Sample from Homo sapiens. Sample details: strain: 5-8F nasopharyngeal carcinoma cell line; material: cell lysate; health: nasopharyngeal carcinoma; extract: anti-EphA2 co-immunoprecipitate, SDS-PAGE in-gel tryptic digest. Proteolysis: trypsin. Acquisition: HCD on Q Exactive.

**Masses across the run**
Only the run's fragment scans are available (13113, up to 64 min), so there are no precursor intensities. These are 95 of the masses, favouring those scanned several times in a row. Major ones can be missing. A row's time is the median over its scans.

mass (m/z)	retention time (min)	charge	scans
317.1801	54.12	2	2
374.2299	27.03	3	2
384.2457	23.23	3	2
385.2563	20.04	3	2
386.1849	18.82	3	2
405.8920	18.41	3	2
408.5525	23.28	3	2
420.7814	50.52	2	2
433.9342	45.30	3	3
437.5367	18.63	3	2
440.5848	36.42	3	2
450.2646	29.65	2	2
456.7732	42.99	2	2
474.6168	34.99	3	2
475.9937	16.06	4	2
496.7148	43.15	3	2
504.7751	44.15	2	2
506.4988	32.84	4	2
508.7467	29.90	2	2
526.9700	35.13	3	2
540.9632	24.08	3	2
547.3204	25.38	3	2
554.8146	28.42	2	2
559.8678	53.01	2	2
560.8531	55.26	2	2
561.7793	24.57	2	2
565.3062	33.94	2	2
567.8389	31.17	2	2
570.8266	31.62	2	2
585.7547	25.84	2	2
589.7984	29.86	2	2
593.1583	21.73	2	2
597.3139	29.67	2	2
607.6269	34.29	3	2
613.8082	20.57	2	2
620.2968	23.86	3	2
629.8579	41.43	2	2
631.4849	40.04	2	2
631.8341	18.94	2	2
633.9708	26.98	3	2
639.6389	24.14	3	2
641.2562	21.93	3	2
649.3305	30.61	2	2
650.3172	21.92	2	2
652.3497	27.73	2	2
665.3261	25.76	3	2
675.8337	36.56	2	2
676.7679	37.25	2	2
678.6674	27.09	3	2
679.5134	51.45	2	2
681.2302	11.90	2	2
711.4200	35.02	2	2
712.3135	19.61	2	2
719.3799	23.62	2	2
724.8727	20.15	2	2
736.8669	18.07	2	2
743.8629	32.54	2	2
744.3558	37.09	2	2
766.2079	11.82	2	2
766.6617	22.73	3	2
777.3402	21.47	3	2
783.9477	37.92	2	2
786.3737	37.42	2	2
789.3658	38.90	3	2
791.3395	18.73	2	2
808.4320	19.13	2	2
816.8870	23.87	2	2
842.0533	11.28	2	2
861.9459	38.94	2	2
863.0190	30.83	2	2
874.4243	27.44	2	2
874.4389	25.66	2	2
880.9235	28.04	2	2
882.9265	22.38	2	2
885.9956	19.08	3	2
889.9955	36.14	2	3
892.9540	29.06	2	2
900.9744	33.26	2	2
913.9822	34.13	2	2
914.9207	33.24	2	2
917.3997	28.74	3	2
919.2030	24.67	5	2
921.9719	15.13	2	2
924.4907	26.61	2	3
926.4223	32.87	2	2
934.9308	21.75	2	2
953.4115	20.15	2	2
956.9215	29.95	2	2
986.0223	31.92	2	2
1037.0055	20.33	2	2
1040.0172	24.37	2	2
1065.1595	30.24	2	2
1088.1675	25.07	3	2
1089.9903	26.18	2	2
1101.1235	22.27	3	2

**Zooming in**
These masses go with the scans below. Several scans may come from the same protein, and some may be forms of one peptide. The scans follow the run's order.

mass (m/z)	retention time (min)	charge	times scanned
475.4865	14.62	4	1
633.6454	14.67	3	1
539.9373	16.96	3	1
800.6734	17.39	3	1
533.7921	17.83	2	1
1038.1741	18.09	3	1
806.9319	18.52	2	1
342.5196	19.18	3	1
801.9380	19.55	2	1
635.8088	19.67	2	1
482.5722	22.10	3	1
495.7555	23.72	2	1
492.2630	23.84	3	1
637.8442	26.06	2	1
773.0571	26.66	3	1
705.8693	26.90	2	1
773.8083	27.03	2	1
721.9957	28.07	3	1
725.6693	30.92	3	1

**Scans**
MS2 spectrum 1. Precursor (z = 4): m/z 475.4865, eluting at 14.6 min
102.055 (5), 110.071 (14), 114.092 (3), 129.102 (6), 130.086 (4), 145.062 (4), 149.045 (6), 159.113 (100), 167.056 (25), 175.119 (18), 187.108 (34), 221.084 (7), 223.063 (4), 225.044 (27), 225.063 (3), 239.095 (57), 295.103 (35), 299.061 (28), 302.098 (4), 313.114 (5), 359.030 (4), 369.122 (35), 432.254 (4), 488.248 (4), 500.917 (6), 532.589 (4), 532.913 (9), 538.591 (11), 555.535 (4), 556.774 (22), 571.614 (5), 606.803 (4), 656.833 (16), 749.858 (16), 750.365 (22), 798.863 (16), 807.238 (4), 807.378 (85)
Putative IDs:
1. VSVN[+0.9840]GETVHREEEKER 0.95
Interpreted peaks:
102.055 5 imm. E
110.071 14 imm. H
114.092 3 unknown
129.102 6 unknown
130.086 4 unknown
145.062 4 unknown
149.045 6 unknown
159.113 100 a2
167.056 25 unknown
175.119 18 y1
187.108 34 b2
221.084 7 unknown
223.063 4 unknown
225.044 27 unknown
225.063 3 unknown
239.095 57 unknown
295.103 35 unknown
299.061 28 unknown
302.098 4 internal N[+0.9840]GE
313.114 5 unknown
359.030 4 unknown
369.122 35 unknown
432.254 4 y3
488.248 4 y7^2
500.917 6 unknown
532.589 4 b14^3
532.913 9 unknown
538.591 11 y13^3
555.535 4 unknown
556.774 22 y8^2
571.614 5 y14^3
606.803 4 unknown
656.833 16 y10^2
749.858 16 y12^2
750.365 22 y12^2 13C
798.863 16 y13-NH3^2
807.238 4 unknown
807.378 85 y13^2

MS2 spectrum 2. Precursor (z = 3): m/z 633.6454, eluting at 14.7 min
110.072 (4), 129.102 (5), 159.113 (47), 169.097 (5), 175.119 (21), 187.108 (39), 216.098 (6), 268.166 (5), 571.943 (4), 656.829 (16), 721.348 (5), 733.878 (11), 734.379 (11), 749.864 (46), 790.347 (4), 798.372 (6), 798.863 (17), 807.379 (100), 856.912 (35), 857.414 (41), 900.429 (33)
Same neutral mass as scan 1, in a different charge state and at about the same time. Recurring here: that scan's b2, y1, y10^2, y12^2 and y13^2.
Putative IDs:
1. VSVN[+0.9840]GETVHREEEKER 0.99
Interpreted peaks:
110.072 4 imm. H
129.102 5 unknown
159.113 47 a2
169.097 5 b2-H2O
175.119 21 y1
187.108 39 b2
216.098 6 unknown
268.166 5 b3-H2O
571.943 4 unknown
656.829 16 y10^2
721.348 5 y11^2
733.878 11 unknown
734.379 11 unknown
749.864 46 y12^2
790.347 4 unknown
798.372 6 unknown
798.863 17 y13-NH3^2
807.379 100 y13^2
856.912 35 y14^2
857.414 41 y14^2 13C
900.429 33 y15^2

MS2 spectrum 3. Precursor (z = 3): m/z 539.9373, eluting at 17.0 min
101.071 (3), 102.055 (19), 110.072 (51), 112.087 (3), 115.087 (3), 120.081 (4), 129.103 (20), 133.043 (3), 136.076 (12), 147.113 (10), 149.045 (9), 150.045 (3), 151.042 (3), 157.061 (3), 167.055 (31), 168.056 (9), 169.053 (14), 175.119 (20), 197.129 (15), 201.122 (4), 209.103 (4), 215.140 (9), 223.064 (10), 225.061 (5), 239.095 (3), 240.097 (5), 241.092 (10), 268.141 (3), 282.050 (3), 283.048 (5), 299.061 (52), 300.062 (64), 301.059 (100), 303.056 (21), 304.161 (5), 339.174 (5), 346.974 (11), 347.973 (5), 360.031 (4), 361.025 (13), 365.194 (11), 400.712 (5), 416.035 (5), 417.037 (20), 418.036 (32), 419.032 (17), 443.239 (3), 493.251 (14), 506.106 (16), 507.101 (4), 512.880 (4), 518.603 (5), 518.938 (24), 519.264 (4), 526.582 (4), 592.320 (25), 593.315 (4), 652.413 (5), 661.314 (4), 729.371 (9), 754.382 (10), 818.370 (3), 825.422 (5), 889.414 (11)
Putative IDs:
1. RM[+15.9949]QGSLEAHVNGFR 0.90
Interpreted peaks:
101.071 3 imm. Q
102.055 19 imm. E
110.072 51 imm. H
112.087 3 imm. R-NH3
115.087 3 unknown
120.081 4 imm. F
129.103 20 unknown
133.043 3 unknown
136.076 12 unknown
147.113 10 unknown
149.045 9 unknown
150.045 3 unknown
151.042 3 unknown
157.061 3 unknown
167.055 31 unknown
168.056 9 unknown
169.053 14 unknown
175.119 20 y1
197.129 15 unknown
201.122 4 unknown
209.103 4 unknown
215.140 9 unknown
223.064 10 unknown
225.061 5 unknown
239.095 3 unknown
240.097 5 unknown
241.092 10 unknown
268.141 3 unknown
282.050 3 unknown
283.048 5 unknown
299.061 52 unknown
300.062 64 unknown
301.059 100 unknown
303.056 21 unknown
304.161 5 unknown
339.174 5 unknown
346.974 11 unknown
347.973 5 unknown
360.031 4 unknown
361.025 13 unknown
365.194 11 y6^2
400.712 5 y7^2
416.035 5 unknown
417.037 20 unknown
418.036 32 unknown
419.032 17 unknown
443.239 3 unknown
493.251 14 y4
506.106 16 unknown
507.101 4 unknown
512.880 4 unknown
518.603 5 precursor-CH4SO^3
518.938 24 unknown
519.264 4 unknown
526.582 4 unknown
592.320 25 y5
593.315 4 unknown
652.413 5 unknown
661.314 4 unknown
729.371 9 y6
754.382 10 b7-CH4SO
818.370 3 b7
825.422 5 b8-CH4SO
889.414 11 b8

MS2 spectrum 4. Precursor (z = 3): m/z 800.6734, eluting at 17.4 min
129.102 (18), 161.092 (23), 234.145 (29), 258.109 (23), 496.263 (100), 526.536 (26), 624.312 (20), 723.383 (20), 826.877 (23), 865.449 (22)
Putative IDs:
1. STSM[+15.9949]FDM[+15.9949]RC[+57.0215]EEEAAVQPHSR 0.60
Interpreted peaks:
129.102 18 unknown
161.092 23 a2
234.145 29 unknown
258.109 23 b3-H2O
496.263 100 y4
526.536 26 unknown
624.312 20 y5
723.383 20 y6
826.877 23 unknown
865.449 22 y8

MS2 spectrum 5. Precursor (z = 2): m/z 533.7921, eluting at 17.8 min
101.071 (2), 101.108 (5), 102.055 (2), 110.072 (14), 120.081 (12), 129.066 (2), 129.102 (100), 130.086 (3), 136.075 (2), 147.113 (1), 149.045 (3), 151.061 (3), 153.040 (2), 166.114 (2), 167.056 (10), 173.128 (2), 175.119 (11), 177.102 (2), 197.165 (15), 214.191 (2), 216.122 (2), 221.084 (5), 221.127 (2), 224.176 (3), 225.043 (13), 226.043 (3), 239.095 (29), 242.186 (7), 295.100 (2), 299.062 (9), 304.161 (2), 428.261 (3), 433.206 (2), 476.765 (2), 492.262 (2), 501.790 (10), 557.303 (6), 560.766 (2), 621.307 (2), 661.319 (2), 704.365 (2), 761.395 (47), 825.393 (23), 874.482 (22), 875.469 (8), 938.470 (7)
Putative IDs:
1. KIGFEAVM[+15.9949]R 0.99
Interpreted peaks:
101.071 2 unknown
101.108 5 a1
102.055 2 imm. E
110.072 14 unknown
120.081 12 imm. F
129.066 2 unknown
129.102 100 unknown
130.086 3 unknown
136.075 2 unknown
147.113 1 unknown
149.045 3 unknown
151.061 3 unknown
153.040 2 unknown
166.114 2 unknown
167.056 10 unknown
173.128 2 unknown
175.119 11 y1
177.102 2 unknown
197.165 15 unknown
214.191 2 a2
216.122 2 unknown
221.084 5 unknown
221.127 2 unknown
224.176 3 b2-H2O
225.043 13 unknown
226.043 3 unknown
239.095 29 unknown
242.186 7 b2
295.100 2 unknown
299.062 9 unknown
304.161 2 unknown
428.261 3 b4-H2O
433.206 2 unknown
476.765 2 unknown
492.262 2 y4
501.790 10 precursor-CH4SO^2
557.303 6 b5-H2O
560.766 2 unknown
621.307 2 y5
661.319 2 unknown
704.365 2 unknown
761.395 47 y7-CH4SO
825.393 23 y7
874.482 22 y8-CH4SO
875.469 8 unknown
938.470 7 y8

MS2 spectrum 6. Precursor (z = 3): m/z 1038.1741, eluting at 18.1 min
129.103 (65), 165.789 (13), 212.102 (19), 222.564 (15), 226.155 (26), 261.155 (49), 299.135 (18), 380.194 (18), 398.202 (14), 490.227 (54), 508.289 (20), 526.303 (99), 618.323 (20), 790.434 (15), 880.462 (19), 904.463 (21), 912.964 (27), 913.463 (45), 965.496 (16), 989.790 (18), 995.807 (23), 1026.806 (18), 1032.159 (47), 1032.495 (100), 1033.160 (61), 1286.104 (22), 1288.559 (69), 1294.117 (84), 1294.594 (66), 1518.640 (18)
Putative IDs:
1. KPNSVPQELAATTEKTEPNSQEDKNDGGK 0.90
Interpreted peaks:
129.103 65 y1-H2O
165.789 13 unknown
212.102 19 internal PN
222.564 15 unknown
226.155 26 b2
261.155 49 y3
299.135 18 internal PNS
380.194 18 unknown
398.202 14 internal PNSV
490.227 54 y5
508.289 20 b5-H2O
526.303 99 b5
618.323 20 y6
790.434 15 unknown
880.462 19 b8
904.463 21 b17-NH3^2
912.964 27 b17^2
913.463 45 b17^2 13C
965.496 16 unknown
989.790 18 unknown
995.807 23 unknown
1026.806 18 unknown
1032.159 47 precursor-H2O^3
1032.495 100 precursor-NH3^3
1033.160 61 unknown
1286.104 22 unknown
1288.559 69 y12
1294.117 84 y24^2
1294.594 66 unknown
1518.640 18 y14

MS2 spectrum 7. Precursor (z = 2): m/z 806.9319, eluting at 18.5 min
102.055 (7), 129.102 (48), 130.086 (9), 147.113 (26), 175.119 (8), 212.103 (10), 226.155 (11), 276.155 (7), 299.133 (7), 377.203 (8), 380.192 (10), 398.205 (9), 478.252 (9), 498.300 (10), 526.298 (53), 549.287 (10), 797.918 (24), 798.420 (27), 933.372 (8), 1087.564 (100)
Putative IDs:
1. KPNSVPQELAATTEK 0.99
Interpreted peaks:
102.055 7 imm. E
129.102 48 y1-H2O
130.086 9 y1-NH3
147.113 26 y1
175.119 8 unknown
212.103 10 internal PN
226.155 11 b2
276.155 7 y2
299.133 7 internal PNS
377.203 8 y3
380.192 10 unknown
398.205 9 internal PNSV
478.252 9 y4
498.300 10 a5
526.298 53 b5
549.287 10 y5
797.918 24 precursor-H2O^2
798.420 27 precursor-NH3^2
933.372 8 unknown
1087.564 100 y10

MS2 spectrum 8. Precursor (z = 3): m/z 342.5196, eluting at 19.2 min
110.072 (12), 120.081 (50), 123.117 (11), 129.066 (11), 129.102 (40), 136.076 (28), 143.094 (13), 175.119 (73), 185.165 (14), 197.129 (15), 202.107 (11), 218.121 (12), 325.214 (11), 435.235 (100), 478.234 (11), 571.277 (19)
Putative IDs:
1. KSDFIPYR 0.90
Interpreted peaks:
110.072 12 unknown
120.081 50 imm. F
123.117 11 unknown
129.066 11 unknown
129.102 40 unknown
136.076 28 imm. Y
143.094 13 unknown
175.119 73 y1
185.165 14 unknown
197.129 15 unknown
202.107 11 unknown
218.121 12 y3^2
325.214 11 unknown
435.235 100 y3
478.234 11 b4
571.277 19 unknown

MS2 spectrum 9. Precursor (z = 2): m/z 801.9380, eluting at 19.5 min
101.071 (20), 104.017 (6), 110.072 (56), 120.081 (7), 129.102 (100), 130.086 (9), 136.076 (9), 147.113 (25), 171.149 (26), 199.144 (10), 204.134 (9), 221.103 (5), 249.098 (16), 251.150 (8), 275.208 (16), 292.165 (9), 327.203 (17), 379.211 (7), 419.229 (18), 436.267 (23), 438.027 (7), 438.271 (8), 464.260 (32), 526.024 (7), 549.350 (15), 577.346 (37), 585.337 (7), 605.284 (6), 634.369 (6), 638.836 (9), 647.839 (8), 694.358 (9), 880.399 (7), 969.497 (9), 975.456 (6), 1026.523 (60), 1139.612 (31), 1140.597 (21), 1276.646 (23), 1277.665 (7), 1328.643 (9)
Putative IDs:
1. VVQHLGPATDFYKK 0.99
Interpreted peaks:
101.071 20 imm. Q
104.017 6 unknown
110.072 56 imm. H
120.081 7 imm. F
129.102 100 y1-H2O
130.086 9 y1-NH3
136.076 9 imm. Y
147.113 25 y1
171.149 26 a2
199.144 10 b2
204.134 9 unknown
221.103 5 unknown
249.098 16 unknown
251.150 8 internal HL
275.208 16 y2
292.165 9 internal YK
327.203 17 b3
379.211 7 internal QHL
419.229 18 unknown
436.267 23 a4
438.027 7 unknown
438.271 8 y3
464.260 32 b4
526.024 7 unknown
549.350 15 a5
577.346 37 b5
585.337 7 y4
605.284 6 unknown
634.369 6 b6
638.836 9 y11^2
647.839 8 unknown
694.358 9 y12-NH3^2
880.399 7 unknown
969.497 9 y8
975.456 6 unknown
1026.523 60 y9
1139.612 31 y10
1140.597 21 unknown
1276.646 23 unknown
1277.665 7 unknown
1328.643 9 unknown

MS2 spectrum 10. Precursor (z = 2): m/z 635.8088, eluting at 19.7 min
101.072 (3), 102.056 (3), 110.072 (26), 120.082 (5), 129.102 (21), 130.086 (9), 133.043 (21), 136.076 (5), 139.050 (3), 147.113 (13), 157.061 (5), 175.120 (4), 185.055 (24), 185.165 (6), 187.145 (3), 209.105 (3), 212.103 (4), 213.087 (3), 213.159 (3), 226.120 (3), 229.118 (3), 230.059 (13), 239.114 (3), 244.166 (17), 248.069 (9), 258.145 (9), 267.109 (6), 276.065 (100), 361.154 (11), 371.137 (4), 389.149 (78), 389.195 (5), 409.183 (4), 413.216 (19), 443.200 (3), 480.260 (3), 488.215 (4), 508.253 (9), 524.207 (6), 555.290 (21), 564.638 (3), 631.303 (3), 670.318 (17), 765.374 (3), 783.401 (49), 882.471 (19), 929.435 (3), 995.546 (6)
Putative IDs:
1. C[+57.0215]DLVLDAAHEK 0.99
Interpreted peaks:
101.072 3 unknown
102.056 3 imm. E
110.072 26 imm. H
120.082 5 unknown
129.102 21 y1-H2O
130.086 9 y1-NH3
133.043 21 a1
136.076 5 unknown
139.050 3 unknown
147.113 13 y1
157.061 5 unknown
175.120 4 unknown
185.055 24 unknown
185.165 6 internal LV-CO
187.145 3 unknown
209.105 3 internal AH
212.103 4 unknown
213.087 3 unknown
213.159 3 internal LV
226.120 3 unknown
229.118 3 internal DL
230.059 13 unknown
239.114 3 internal HE-CO
244.166 17 unknown
248.069 9 a2
258.145 9 y2-H2O
267.109 6 internal HE
276.065 100 b2
361.154 11 a3
371.137 4 b3-H2O
389.149 78 b3
389.195 5 unknown
409.183 4 internal AAHE
413.216 19 y3
443.200 3 unknown
480.260 3 unknown
488.215 4 b4
508.253 9 unknown
524.207 6 unknown
555.290 21 y5
564.638 3 unknown
631.303 3 unknown
670.318 17 y6
765.374 3 unknown
783.401 49 y7
882.471 19 y8
929.435 3 unknown
995.546 6 y9

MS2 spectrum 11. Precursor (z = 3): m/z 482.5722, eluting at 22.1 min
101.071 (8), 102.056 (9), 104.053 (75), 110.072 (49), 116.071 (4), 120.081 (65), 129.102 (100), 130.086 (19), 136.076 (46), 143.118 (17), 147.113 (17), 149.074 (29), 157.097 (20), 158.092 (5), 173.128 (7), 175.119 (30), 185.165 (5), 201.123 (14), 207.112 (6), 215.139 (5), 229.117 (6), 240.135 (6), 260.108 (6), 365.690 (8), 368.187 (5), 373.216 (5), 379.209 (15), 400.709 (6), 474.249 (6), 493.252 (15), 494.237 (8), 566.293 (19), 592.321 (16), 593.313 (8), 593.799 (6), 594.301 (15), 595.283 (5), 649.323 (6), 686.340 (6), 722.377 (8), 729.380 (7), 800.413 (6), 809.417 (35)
Relative to scan 3, this peptide measures about 172.10 Da lighter. Recurring here: scan 3's y1, y4, y5, y6 and y7^2.
Putative IDs:
1. MQGSLEAHVNGFR 0.99
Interpreted peaks:
101.071 8 imm. Q
102.056 9 imm. E
104.053 75 imm. M
110.072 49 imm. H
116.071 4 unknown
120.081 65 imm. F
129.102 100 unknown
130.086 19 unknown
136.076 46 unknown
143.118 17 unknown
147.113 17 unknown
149.074 29 unknown
157.097 20 unknown
158.092 5 y1-NH3
173.128 7 internal SL-CO
175.119 30 y1
185.165 5 unknown
201.123 14 internal SL
207.112 6 unknown
215.139 5 unknown
229.117 6 unknown
240.135 6 unknown
260.108 6 b2
365.690 8 unknown
368.187 5 unknown
373.216 5 unknown
379.209 15 y3
400.709 6 y7^2
474.249 6 unknown
493.252 15 y4
494.237 8 unknown
566.293 19 unknown
592.321 16 y5
593.313 8 unknown
593.799 6 y11^2
594.301 15 unknown
595.283 5 unknown
649.323 6 y12-NH3^2
686.340 6 unknown
722.377 8 unknown
729.380 7 y6
800.413 6 y7
809.417 35 unknown

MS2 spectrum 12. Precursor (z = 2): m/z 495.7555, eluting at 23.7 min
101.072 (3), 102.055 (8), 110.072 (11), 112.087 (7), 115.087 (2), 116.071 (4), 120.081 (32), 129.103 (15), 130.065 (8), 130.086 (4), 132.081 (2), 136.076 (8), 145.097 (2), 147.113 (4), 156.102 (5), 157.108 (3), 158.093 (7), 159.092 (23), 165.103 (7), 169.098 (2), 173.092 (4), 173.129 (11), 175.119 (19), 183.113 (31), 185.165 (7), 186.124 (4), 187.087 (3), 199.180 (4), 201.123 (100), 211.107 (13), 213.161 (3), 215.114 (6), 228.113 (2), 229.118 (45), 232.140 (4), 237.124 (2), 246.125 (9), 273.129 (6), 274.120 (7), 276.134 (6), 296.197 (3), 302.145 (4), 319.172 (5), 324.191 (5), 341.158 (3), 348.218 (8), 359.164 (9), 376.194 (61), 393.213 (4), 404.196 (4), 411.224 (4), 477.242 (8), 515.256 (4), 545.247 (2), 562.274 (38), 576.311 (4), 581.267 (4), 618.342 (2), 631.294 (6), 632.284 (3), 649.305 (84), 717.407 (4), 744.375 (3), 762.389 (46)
Putative IDs:
1. EVISWGSGR 0.99
Interpreted peaks:
101.072 3 unknown
102.055 8 a1
110.072 11 unknown
112.087 7 imm. R-NH3
115.087 2 unknown
116.071 4 unknown
120.081 32 unknown
129.103 15 unknown
130.065 8 unknown
130.086 4 unknown
132.081 2 unknown
136.076 8 unknown
145.097 2 unknown
147.113 4 unknown
156.102 5 unknown
157.108 3 y1-H2O
158.093 7 y1-NH3
159.092 23 imm. W
165.103 7 unknown
169.098 2 unknown
173.092 4 unknown
173.129 11 unknown
175.119 19 y1
183.113 31 unknown
185.165 7 internal VI-CO
186.124 4 unknown
187.087 3 unknown
199.180 4 unknown
201.123 100 a2
211.107 13 b2-H2O
213.161 3 internal VI
215.114 6 y2-NH3
228.113 2 unknown
229.118 45 b2
232.140 4 y2
237.124 2 unknown
246.125 9 internal SW-CO
273.129 6 y5-NH3^2
274.120 7 internal SW
276.134 6 unknown
296.197 3 unknown
302.145 4 y3-NH3
319.172 5 y3
324.191 5 b3-H2O
341.158 3 unknown
348.218 8 unknown
359.164 9 y4-NH3
376.194 61 y4
393.213 4 unknown
404.196 4 unknown
411.224 4 b4-H2O
477.242 8 unknown
515.256 4 unknown
545.247 2 y5-NH3
562.274 38 y5
576.311 4 unknown
581.267 4 unknown
618.342 2 unknown
631.294 6 y6-H2O
632.284 3 y6-NH3
649.305 84 y6
717.407 4 unknown
744.375 3 y7-H2O
762.389 46 y7

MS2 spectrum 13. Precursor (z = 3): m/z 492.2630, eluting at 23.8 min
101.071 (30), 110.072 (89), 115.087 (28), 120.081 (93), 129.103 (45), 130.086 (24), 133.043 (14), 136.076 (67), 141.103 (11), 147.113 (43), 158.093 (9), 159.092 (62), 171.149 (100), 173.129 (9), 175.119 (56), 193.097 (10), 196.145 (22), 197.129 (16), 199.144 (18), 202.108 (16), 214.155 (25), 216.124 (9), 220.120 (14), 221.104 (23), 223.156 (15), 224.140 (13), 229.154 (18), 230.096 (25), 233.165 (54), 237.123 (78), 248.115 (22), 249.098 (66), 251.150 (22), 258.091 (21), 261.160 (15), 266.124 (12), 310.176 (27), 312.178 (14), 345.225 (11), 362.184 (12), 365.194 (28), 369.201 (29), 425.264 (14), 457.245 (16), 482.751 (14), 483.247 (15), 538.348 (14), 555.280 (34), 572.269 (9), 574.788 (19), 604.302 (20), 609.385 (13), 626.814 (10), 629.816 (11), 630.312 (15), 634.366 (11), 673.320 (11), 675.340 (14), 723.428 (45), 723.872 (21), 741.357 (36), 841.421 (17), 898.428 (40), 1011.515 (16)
Compared with scan 9, the neutral mass is about 128.09 Da lighter. The peaks in common include scan 9's b2, b6 and y1. Shifted by that mass, divided by the ion's charge: scan 9's y3 to 310.176 (y2 here), y4 to 457.245 (y3 here), y9 to 898.428 (y8 here), y10 to 1011.515 (y9 here), y11^2 to 574.788 (y10^2 here).
Putative IDs:
1. VVQHLGPATDFYK 0.99
Interpreted peaks:
101.071 30 imm. Q
110.072 89 imm. H
115.087 28 unknown
120.081 93 imm. F
129.103 45 y1-H2O
130.086 24 y1-NH3
133.043 14 unknown
136.076 67 imm. Y
141.103 11 unknown
147.113 43 y1
158.093 9 unknown
159.092 62 unknown
171.149 100 a2
173.129 9 unknown
175.119 56 unknown
193.097 10 unknown
196.145 22 unknown
197.129 16 unknown
199.144 18 b2
202.108 16 unknown
214.155 25 unknown
216.124 9 unknown
220.120 14 unknown
221.104 23 unknown
223.156 15 unknown
224.140 13 unknown
229.154 18 unknown
230.096 25 unknown
233.165 54 unknown
237.123 78 unknown
248.115 22 unknown
249.098 66 unknown
251.150 22 unknown
258.091 21 unknown
261.160 15 unknown
266.124 12 unknown
310.176 27 y2
312.178 14 unknown
345.225 11 unknown
362.184 12 unknown
365.194 28 internal VQH
369.201 29 unknown
425.264 14 unknown
457.245 16 y3
482.751 14 unknown
483.247 15 unknown
538.348 14 unknown
555.280 34 unknown
572.269 9 y4
574.788 19 y10^2
604.302 20 unknown
609.385 13 unknown
626.814 10 unknown
629.816 11 y11-H2O^2
630.312 15 y11-NH3^2
634.366 11 b6
673.320 11 y5
675.340 14 unknown
723.428 45 unknown
723.872 21 unknown
741.357 36 unknown
841.421 17 unknown
898.428 40 y8
1011.515 16 y9

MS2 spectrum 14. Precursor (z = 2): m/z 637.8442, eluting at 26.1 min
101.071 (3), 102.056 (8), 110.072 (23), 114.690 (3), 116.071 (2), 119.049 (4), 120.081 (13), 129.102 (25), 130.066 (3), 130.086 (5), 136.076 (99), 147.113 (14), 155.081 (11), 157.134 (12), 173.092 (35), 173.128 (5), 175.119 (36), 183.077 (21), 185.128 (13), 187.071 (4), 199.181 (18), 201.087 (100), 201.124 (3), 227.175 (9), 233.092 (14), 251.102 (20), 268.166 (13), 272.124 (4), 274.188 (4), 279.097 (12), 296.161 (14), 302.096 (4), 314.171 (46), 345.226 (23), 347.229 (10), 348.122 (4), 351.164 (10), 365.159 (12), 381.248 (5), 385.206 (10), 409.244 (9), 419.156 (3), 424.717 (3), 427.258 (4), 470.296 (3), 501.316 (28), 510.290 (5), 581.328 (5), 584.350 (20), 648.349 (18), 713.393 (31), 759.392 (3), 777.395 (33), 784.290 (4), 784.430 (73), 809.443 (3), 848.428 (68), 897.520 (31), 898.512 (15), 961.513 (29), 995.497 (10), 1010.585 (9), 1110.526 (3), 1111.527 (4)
Putative IDs:
1. EALLAEM[+15.9949]GVAVR 0.99
Interpreted peaks:
101.071 3 unknown
102.056 8 a1
110.072 23 unknown
114.690 3 unknown
116.071 2 unknown
119.049 4 unknown
120.081 13 unknown
129.102 25 unknown
130.066 3 unknown
130.086 5 unknown
136.076 99 unknown
147.113 14 unknown
155.081 11 unknown
157.134 12 internal AL-CO
173.092 35 a2
173.128 5 unknown
175.119 36 y1
183.077 21 b2-H2O
185.128 13 internal AL
187.071 4 unknown
199.181 18 internal LL-CO
201.087 100 b2
201.124 3 unknown
227.175 9 internal LL
233.092 14 unknown
251.102 20 unknown
268.166 13 unknown
272.124 4 unknown
274.188 4 y2
279.097 12 unknown
296.161 14 b3-H2O
302.096 4 unknown
314.171 46 b3
345.226 23 y3
347.229 10 unknown
348.122 4 internal AEM[+15.9949]
351.164 10 unknown
365.159 12 unknown
381.248 5 unknown
385.206 10 unknown
409.244 9 b4-H2O
419.156 3 unknown
424.717 3 y8^2
427.258 4 b4
470.296 3 unknown
501.316 28 y5
510.290 5 unknown
581.328 5 unknown
584.350 20 y6-CH4SO
648.349 18 y6
713.393 31 y7-CH4SO
759.392 3 y7-H2O
777.395 33 y7
784.290 4 unknown
784.430 73 y8-CH4SO
809.443 3 unknown
848.428 68 y8
897.520 31 y9-CH4SO
898.512 15 unknown
961.513 29 y9
995.497 10 unknown
1010.585 9 unknown
1110.526 3 unknown
1111.527 4 unknown

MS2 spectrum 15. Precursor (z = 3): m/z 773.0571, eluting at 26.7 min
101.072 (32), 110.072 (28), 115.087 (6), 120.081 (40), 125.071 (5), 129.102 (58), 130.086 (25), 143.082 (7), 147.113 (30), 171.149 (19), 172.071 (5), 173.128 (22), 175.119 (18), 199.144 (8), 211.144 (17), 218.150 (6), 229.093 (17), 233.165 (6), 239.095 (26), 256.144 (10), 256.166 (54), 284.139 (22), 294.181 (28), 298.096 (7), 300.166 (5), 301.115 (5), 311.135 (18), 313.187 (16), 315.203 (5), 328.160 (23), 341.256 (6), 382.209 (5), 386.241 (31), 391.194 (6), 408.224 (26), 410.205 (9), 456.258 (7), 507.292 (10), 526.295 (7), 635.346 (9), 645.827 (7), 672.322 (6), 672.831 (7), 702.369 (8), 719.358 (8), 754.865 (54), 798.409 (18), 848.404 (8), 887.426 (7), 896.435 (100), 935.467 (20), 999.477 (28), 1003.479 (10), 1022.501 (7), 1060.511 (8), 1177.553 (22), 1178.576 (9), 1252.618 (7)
Putative IDs:
1. VVNGGVPWPSPC[+57.0215]PSPSSRPPSR 0.90
Interpreted peaks:
101.072 32 unknown
110.072 28 unknown
115.087 6 unknown
120.081 40 unknown
125.071 5 unknown
129.102 58 unknown
130.086 25 unknown
143.082 7 unknown
147.113 30 unknown
171.149 19 a2
172.071 5 unknown
173.128 22 unknown
175.119 18 y1
199.144 8 b2
211.144 17 unknown
218.150 6 unknown
229.093 17 internal NGG
233.165 6 unknown
239.095 26 unknown
256.144 10 unknown
256.166 54 unknown
284.139 22 unknown
294.181 28 unknown
298.096 7 unknown
300.166 5 unknown
301.115 5 unknown
311.135 18 unknown
313.187 16 b3
315.203 5 unknown
328.160 23 internal VNGG
341.256 6 unknown
382.209 5 unknown
386.241 31 unknown
391.194 6 unknown
408.224 26 unknown
410.205 9 b5-NH3
456.258 7 y4
507.292 10 unknown
526.295 7 b6
635.346 9 unknown
645.827 7 unknown
672.322 6 unknown
672.831 7 unknown
702.369 8 unknown
719.358 8 unknown
754.865 54 y14^2
798.409 18 unknown
848.404 8 unknown
887.426 7 y16-H2O^2
896.435 100 y16^2
935.467 20 unknown
999.477 28 unknown
1003.479 10 unknown
1022.501 7 unknown
1060.511 8 unknown
1177.553 22 unknown
1178.576 9 unknown
1252.618 7 unknown
Further peaks fit a co-eluting peptide: AALLNQHYQVNFK [z=2] - 143.082 [b2], 147.113 [y1], 256.166 [b3], 294.181 [y2], 408.224 [y3], 507.292 [y4], 635.346 [y5], 798.409 [y6], 935.467 [y7]

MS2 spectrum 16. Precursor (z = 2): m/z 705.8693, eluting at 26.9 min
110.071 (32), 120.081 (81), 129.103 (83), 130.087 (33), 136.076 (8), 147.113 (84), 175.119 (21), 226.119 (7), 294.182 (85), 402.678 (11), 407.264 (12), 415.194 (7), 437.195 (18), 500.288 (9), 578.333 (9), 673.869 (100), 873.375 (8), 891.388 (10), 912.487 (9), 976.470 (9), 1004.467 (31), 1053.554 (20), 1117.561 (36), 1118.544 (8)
Putative IDs:
1. REEIM[+15.9949]ESILFK 0.99
Interpreted peaks:
110.071 32 unknown
120.081 81 imm. F
129.103 83 y1-H2O
130.087 33 y1-NH3
136.076 8 unknown
147.113 84 y1
175.119 21 unknown
226.119 7 unknown
294.182 85 y2
402.678 11 b6^2
407.264 12 y3
415.194 7 b3
437.195 18 b7-H2O^2
500.288 9 unknown
578.333 9 unknown
673.869 100 precursor-CH4SO^2
873.375 8 b7-H2O
891.388 10 b7
912.487 9 unknown
976.470 9 unknown
1004.467 31 b8
1053.554 20 b9-CH4SO
1117.561 36 b9
1118.544 8 unknown

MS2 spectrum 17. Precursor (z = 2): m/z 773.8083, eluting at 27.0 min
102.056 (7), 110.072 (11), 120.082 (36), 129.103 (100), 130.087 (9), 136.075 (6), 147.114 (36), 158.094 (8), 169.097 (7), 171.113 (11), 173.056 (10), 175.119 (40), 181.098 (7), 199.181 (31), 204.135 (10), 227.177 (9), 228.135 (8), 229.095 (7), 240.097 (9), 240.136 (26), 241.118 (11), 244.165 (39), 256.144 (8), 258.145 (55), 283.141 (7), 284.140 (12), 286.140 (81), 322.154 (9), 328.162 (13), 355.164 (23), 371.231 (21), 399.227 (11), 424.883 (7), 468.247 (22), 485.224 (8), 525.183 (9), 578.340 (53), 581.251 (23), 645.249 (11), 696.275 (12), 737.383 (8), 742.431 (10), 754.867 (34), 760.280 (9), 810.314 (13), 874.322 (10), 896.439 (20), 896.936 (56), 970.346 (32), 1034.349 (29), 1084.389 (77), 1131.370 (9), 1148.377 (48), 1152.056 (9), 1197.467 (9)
Putative IDs:
1. N[+0.9840]GLLNC[+57.0215]NDC[+57.0215]YM[+15.9949]R 0.98
Interpreted peaks:
102.056 7 unknown
110.072 11 unknown
120.082 36 unknown
129.103 100 unknown
130.087 9 unknown
136.075 6 imm. Y
147.114 36 unknown
158.094 8 y1-NH3
169.097 7 unknown
171.113 11 unknown
173.056 10 b2
175.119 40 y1
181.098 7 unknown
199.181 31 unknown
204.135 10 unknown
227.177 9 unknown
228.135 8 unknown
229.095 7 unknown
240.097 9 unknown
240.136 26 unknown
241.118 11 unknown
244.165 39 unknown
256.144 8 unknown
258.145 55 a3
283.141 7 unknown
284.140 12 unknown
286.140 81 b3
322.154 9 y2
328.162 13 unknown
355.164 23 unknown
371.231 21 a4
399.227 11 b4
424.883 7 unknown
468.247 22 unknown
485.224 8 y3
525.183 9 unknown
578.340 53 unknown
581.251 23 y4-CH4SO
645.249 11 y4
696.275 12 y5-CH4SO
737.383 8 unknown
742.431 10 unknown
754.867 34 unknown
760.280 9 y5
810.314 13 unknown
874.322 10 y6
896.439 20 unknown
896.936 56 unknown
970.346 32 y7-CH4SO
1034.349 29 y7
1084.389 77 y8-CH4SO
1131.370 9 y8-NH3
1148.377 48 y8
1152.056 9 unknown
1197.467 9 unknown

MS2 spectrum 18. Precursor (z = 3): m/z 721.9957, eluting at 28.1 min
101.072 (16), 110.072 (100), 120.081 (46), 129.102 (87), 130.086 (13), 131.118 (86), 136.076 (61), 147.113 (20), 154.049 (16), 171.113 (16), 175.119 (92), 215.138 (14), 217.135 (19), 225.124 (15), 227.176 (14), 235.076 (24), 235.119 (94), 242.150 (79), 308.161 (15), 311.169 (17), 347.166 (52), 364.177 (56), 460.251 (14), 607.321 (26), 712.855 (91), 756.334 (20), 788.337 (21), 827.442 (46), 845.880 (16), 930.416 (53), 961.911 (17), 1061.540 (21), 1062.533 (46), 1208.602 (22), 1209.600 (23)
Putative IDs:
1. IQSM[+15.9949]LGNYDEM[+15.9949]KDFIGDR 0.90
Interpreted peaks:
101.072 16 imm. Q
110.072 100 unknown
120.081 46 imm. F
129.102 87 unknown
130.086 13 unknown
131.118 86 unknown
136.076 61 imm. Y
147.113 20 unknown
154.049 16 unknown
171.113 16 unknown
175.119 92 y1
215.138 14 unknown
217.135 19 unknown
225.124 15 b2-NH3
227.176 14 unknown
235.076 24 unknown
235.119 94 unknown
242.150 79 b2
308.161 15 unknown
311.169 17 b3-H2O
347.166 52 y3
364.177 56 unknown
460.251 14 y4
607.321 26 y5
712.855 91 unknown
756.334 20 unknown
788.337 21 y13^2
827.442 46 unknown
845.880 16 unknown
930.416 53 unknown
961.911 17 y16^2
1061.540 21 unknown
1062.533 46 unknown
1208.602 22 unknown
1209.600 23 unknown

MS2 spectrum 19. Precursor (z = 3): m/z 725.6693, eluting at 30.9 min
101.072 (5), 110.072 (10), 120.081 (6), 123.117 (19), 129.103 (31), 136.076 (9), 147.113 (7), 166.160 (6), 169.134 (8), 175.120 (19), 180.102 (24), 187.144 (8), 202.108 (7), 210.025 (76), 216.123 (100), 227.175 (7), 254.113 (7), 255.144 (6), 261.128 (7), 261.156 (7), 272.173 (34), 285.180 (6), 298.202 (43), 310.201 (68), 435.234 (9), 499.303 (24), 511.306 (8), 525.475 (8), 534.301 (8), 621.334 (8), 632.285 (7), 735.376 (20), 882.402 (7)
Putative IDs:
1. SSPVC[+57.0215]GSGM[+15.9949]TSLLM[+15.9949]NSVYPR 0.90
Interpreted peaks:
101.072 5 unknown
110.072 10 unknown
120.081 6 unknown
123.117 19 unknown
129.103 31 unknown
136.076 9 imm. Y
147.113 7 unknown
166.160 6 unknown
169.134 8 unknown
175.120 19 y1
180.102 24 unknown
187.144 8 unknown
202.108 7 unknown
210.025 76 unknown
216.123 100 unknown
227.175 7 unknown
254.113 7 b3-H2O
255.144 6 y2-NH3
261.128 7 unknown
261.156 7 unknown
272.173 34 y2
285.180 6 unknown
298.202 43 unknown
310.201 68 unknown
435.234 9 y3
499.303 24 unknown
511.306 8 unknown
525.475 8 unknown
534.301 8 y4
621.334 8 y5
632.285 7 unknown
735.376 20 y6
882.402 7 unknown

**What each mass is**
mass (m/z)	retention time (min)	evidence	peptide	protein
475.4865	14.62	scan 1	VSVN[+0.9840]GETVHREEEKER	LIMCH1
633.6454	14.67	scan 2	VSVN[+0.9840]GETVHREEEKER	LIMCH1
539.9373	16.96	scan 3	RM[+15.9949]QGSLEAHVNGFR	SUPT16H
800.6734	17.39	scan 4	STSM[+15.9949]FDM[+15.9949]RC[+57.0215]EEEAAVQPHSR (uncertain)	LIMCH1, if the peptide is right
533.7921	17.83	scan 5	KIGFEAVM[+15.9949]R	SEC24B (or a close relative)
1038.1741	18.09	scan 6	KPNSVPQELAATTEKTEPNSQEDKNDGGK	LIMCH1
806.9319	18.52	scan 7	KPNSVPQELAATTEK	LIMCH1
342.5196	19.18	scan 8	KSDFIPYR	KIF1C
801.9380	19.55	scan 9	VVQHLGPATDFYKK	SEC24B
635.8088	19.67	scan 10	C[+57.0215]DLVLDAAHEK	ATXN2
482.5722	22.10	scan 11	MQGSLEAHVNGFR	SUPT16H
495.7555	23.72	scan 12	EVISWGSGR	ATXN2
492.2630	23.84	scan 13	VVQHLGPATDFYK	SEC24B
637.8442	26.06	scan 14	EALLAEM[+15.9949]GVAVR	KIF1C
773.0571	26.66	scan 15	VVNGGVPWPSPC[+57.0215]PSPSSRPPSR	ATXN2
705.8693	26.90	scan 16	REEIM[+15.9949]ESILFK	ATXN2
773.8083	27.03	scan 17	N[+0.9840]GLLNC[+57.0215]NDC[+57.0215]YM[+15.9949]R	LIMCH1
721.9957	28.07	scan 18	IQSM[+15.9949]LGNYDEM[+15.9949]KDFIGDR	AFF4
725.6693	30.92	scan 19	SSPVC[+57.0215]GSGM[+15.9949]TSLLM[+15.9949]NSVYPR	PXDN

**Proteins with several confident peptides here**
- Scans 1, 2, 6, 7 and 17: 4 peptides of LIM and calponin homology domains-containing protein 1 (LIMCH1, Q9UPQ0). These scans cover residues 560-575, 618-646 and 1062-1073 of its 1083 residues. Scan 4 may belong here too.
- Scans 3 and 11: 2 peptides of FACT complex subunit SPT16 (SUPT16H, Q9Y5B9). These scans cover residues 675-688 of its 1047 residues.
- Scans 5, 9 and 13: 3 peptides of Protein transport protein Sec24B (SEC24B, O95487). These scans cover residues 837-850 and 917-925 of its 1268 residues. 1 of the peptides could also come from a close relative.
- Scans 8 and 14: 2 peptides of Kinesin-like protein KIF1C (KIF1C, O43896). These scans cover residues 294-301 and 473-484 of its 1103 residues.
- Scans 10, 12, 15 and 16: 4 peptides of Ataxin-2 (ATXN2, Q99700). These scans cover residues 301-311, 321-331, 502-510 and 545-566 of its 1313 residues.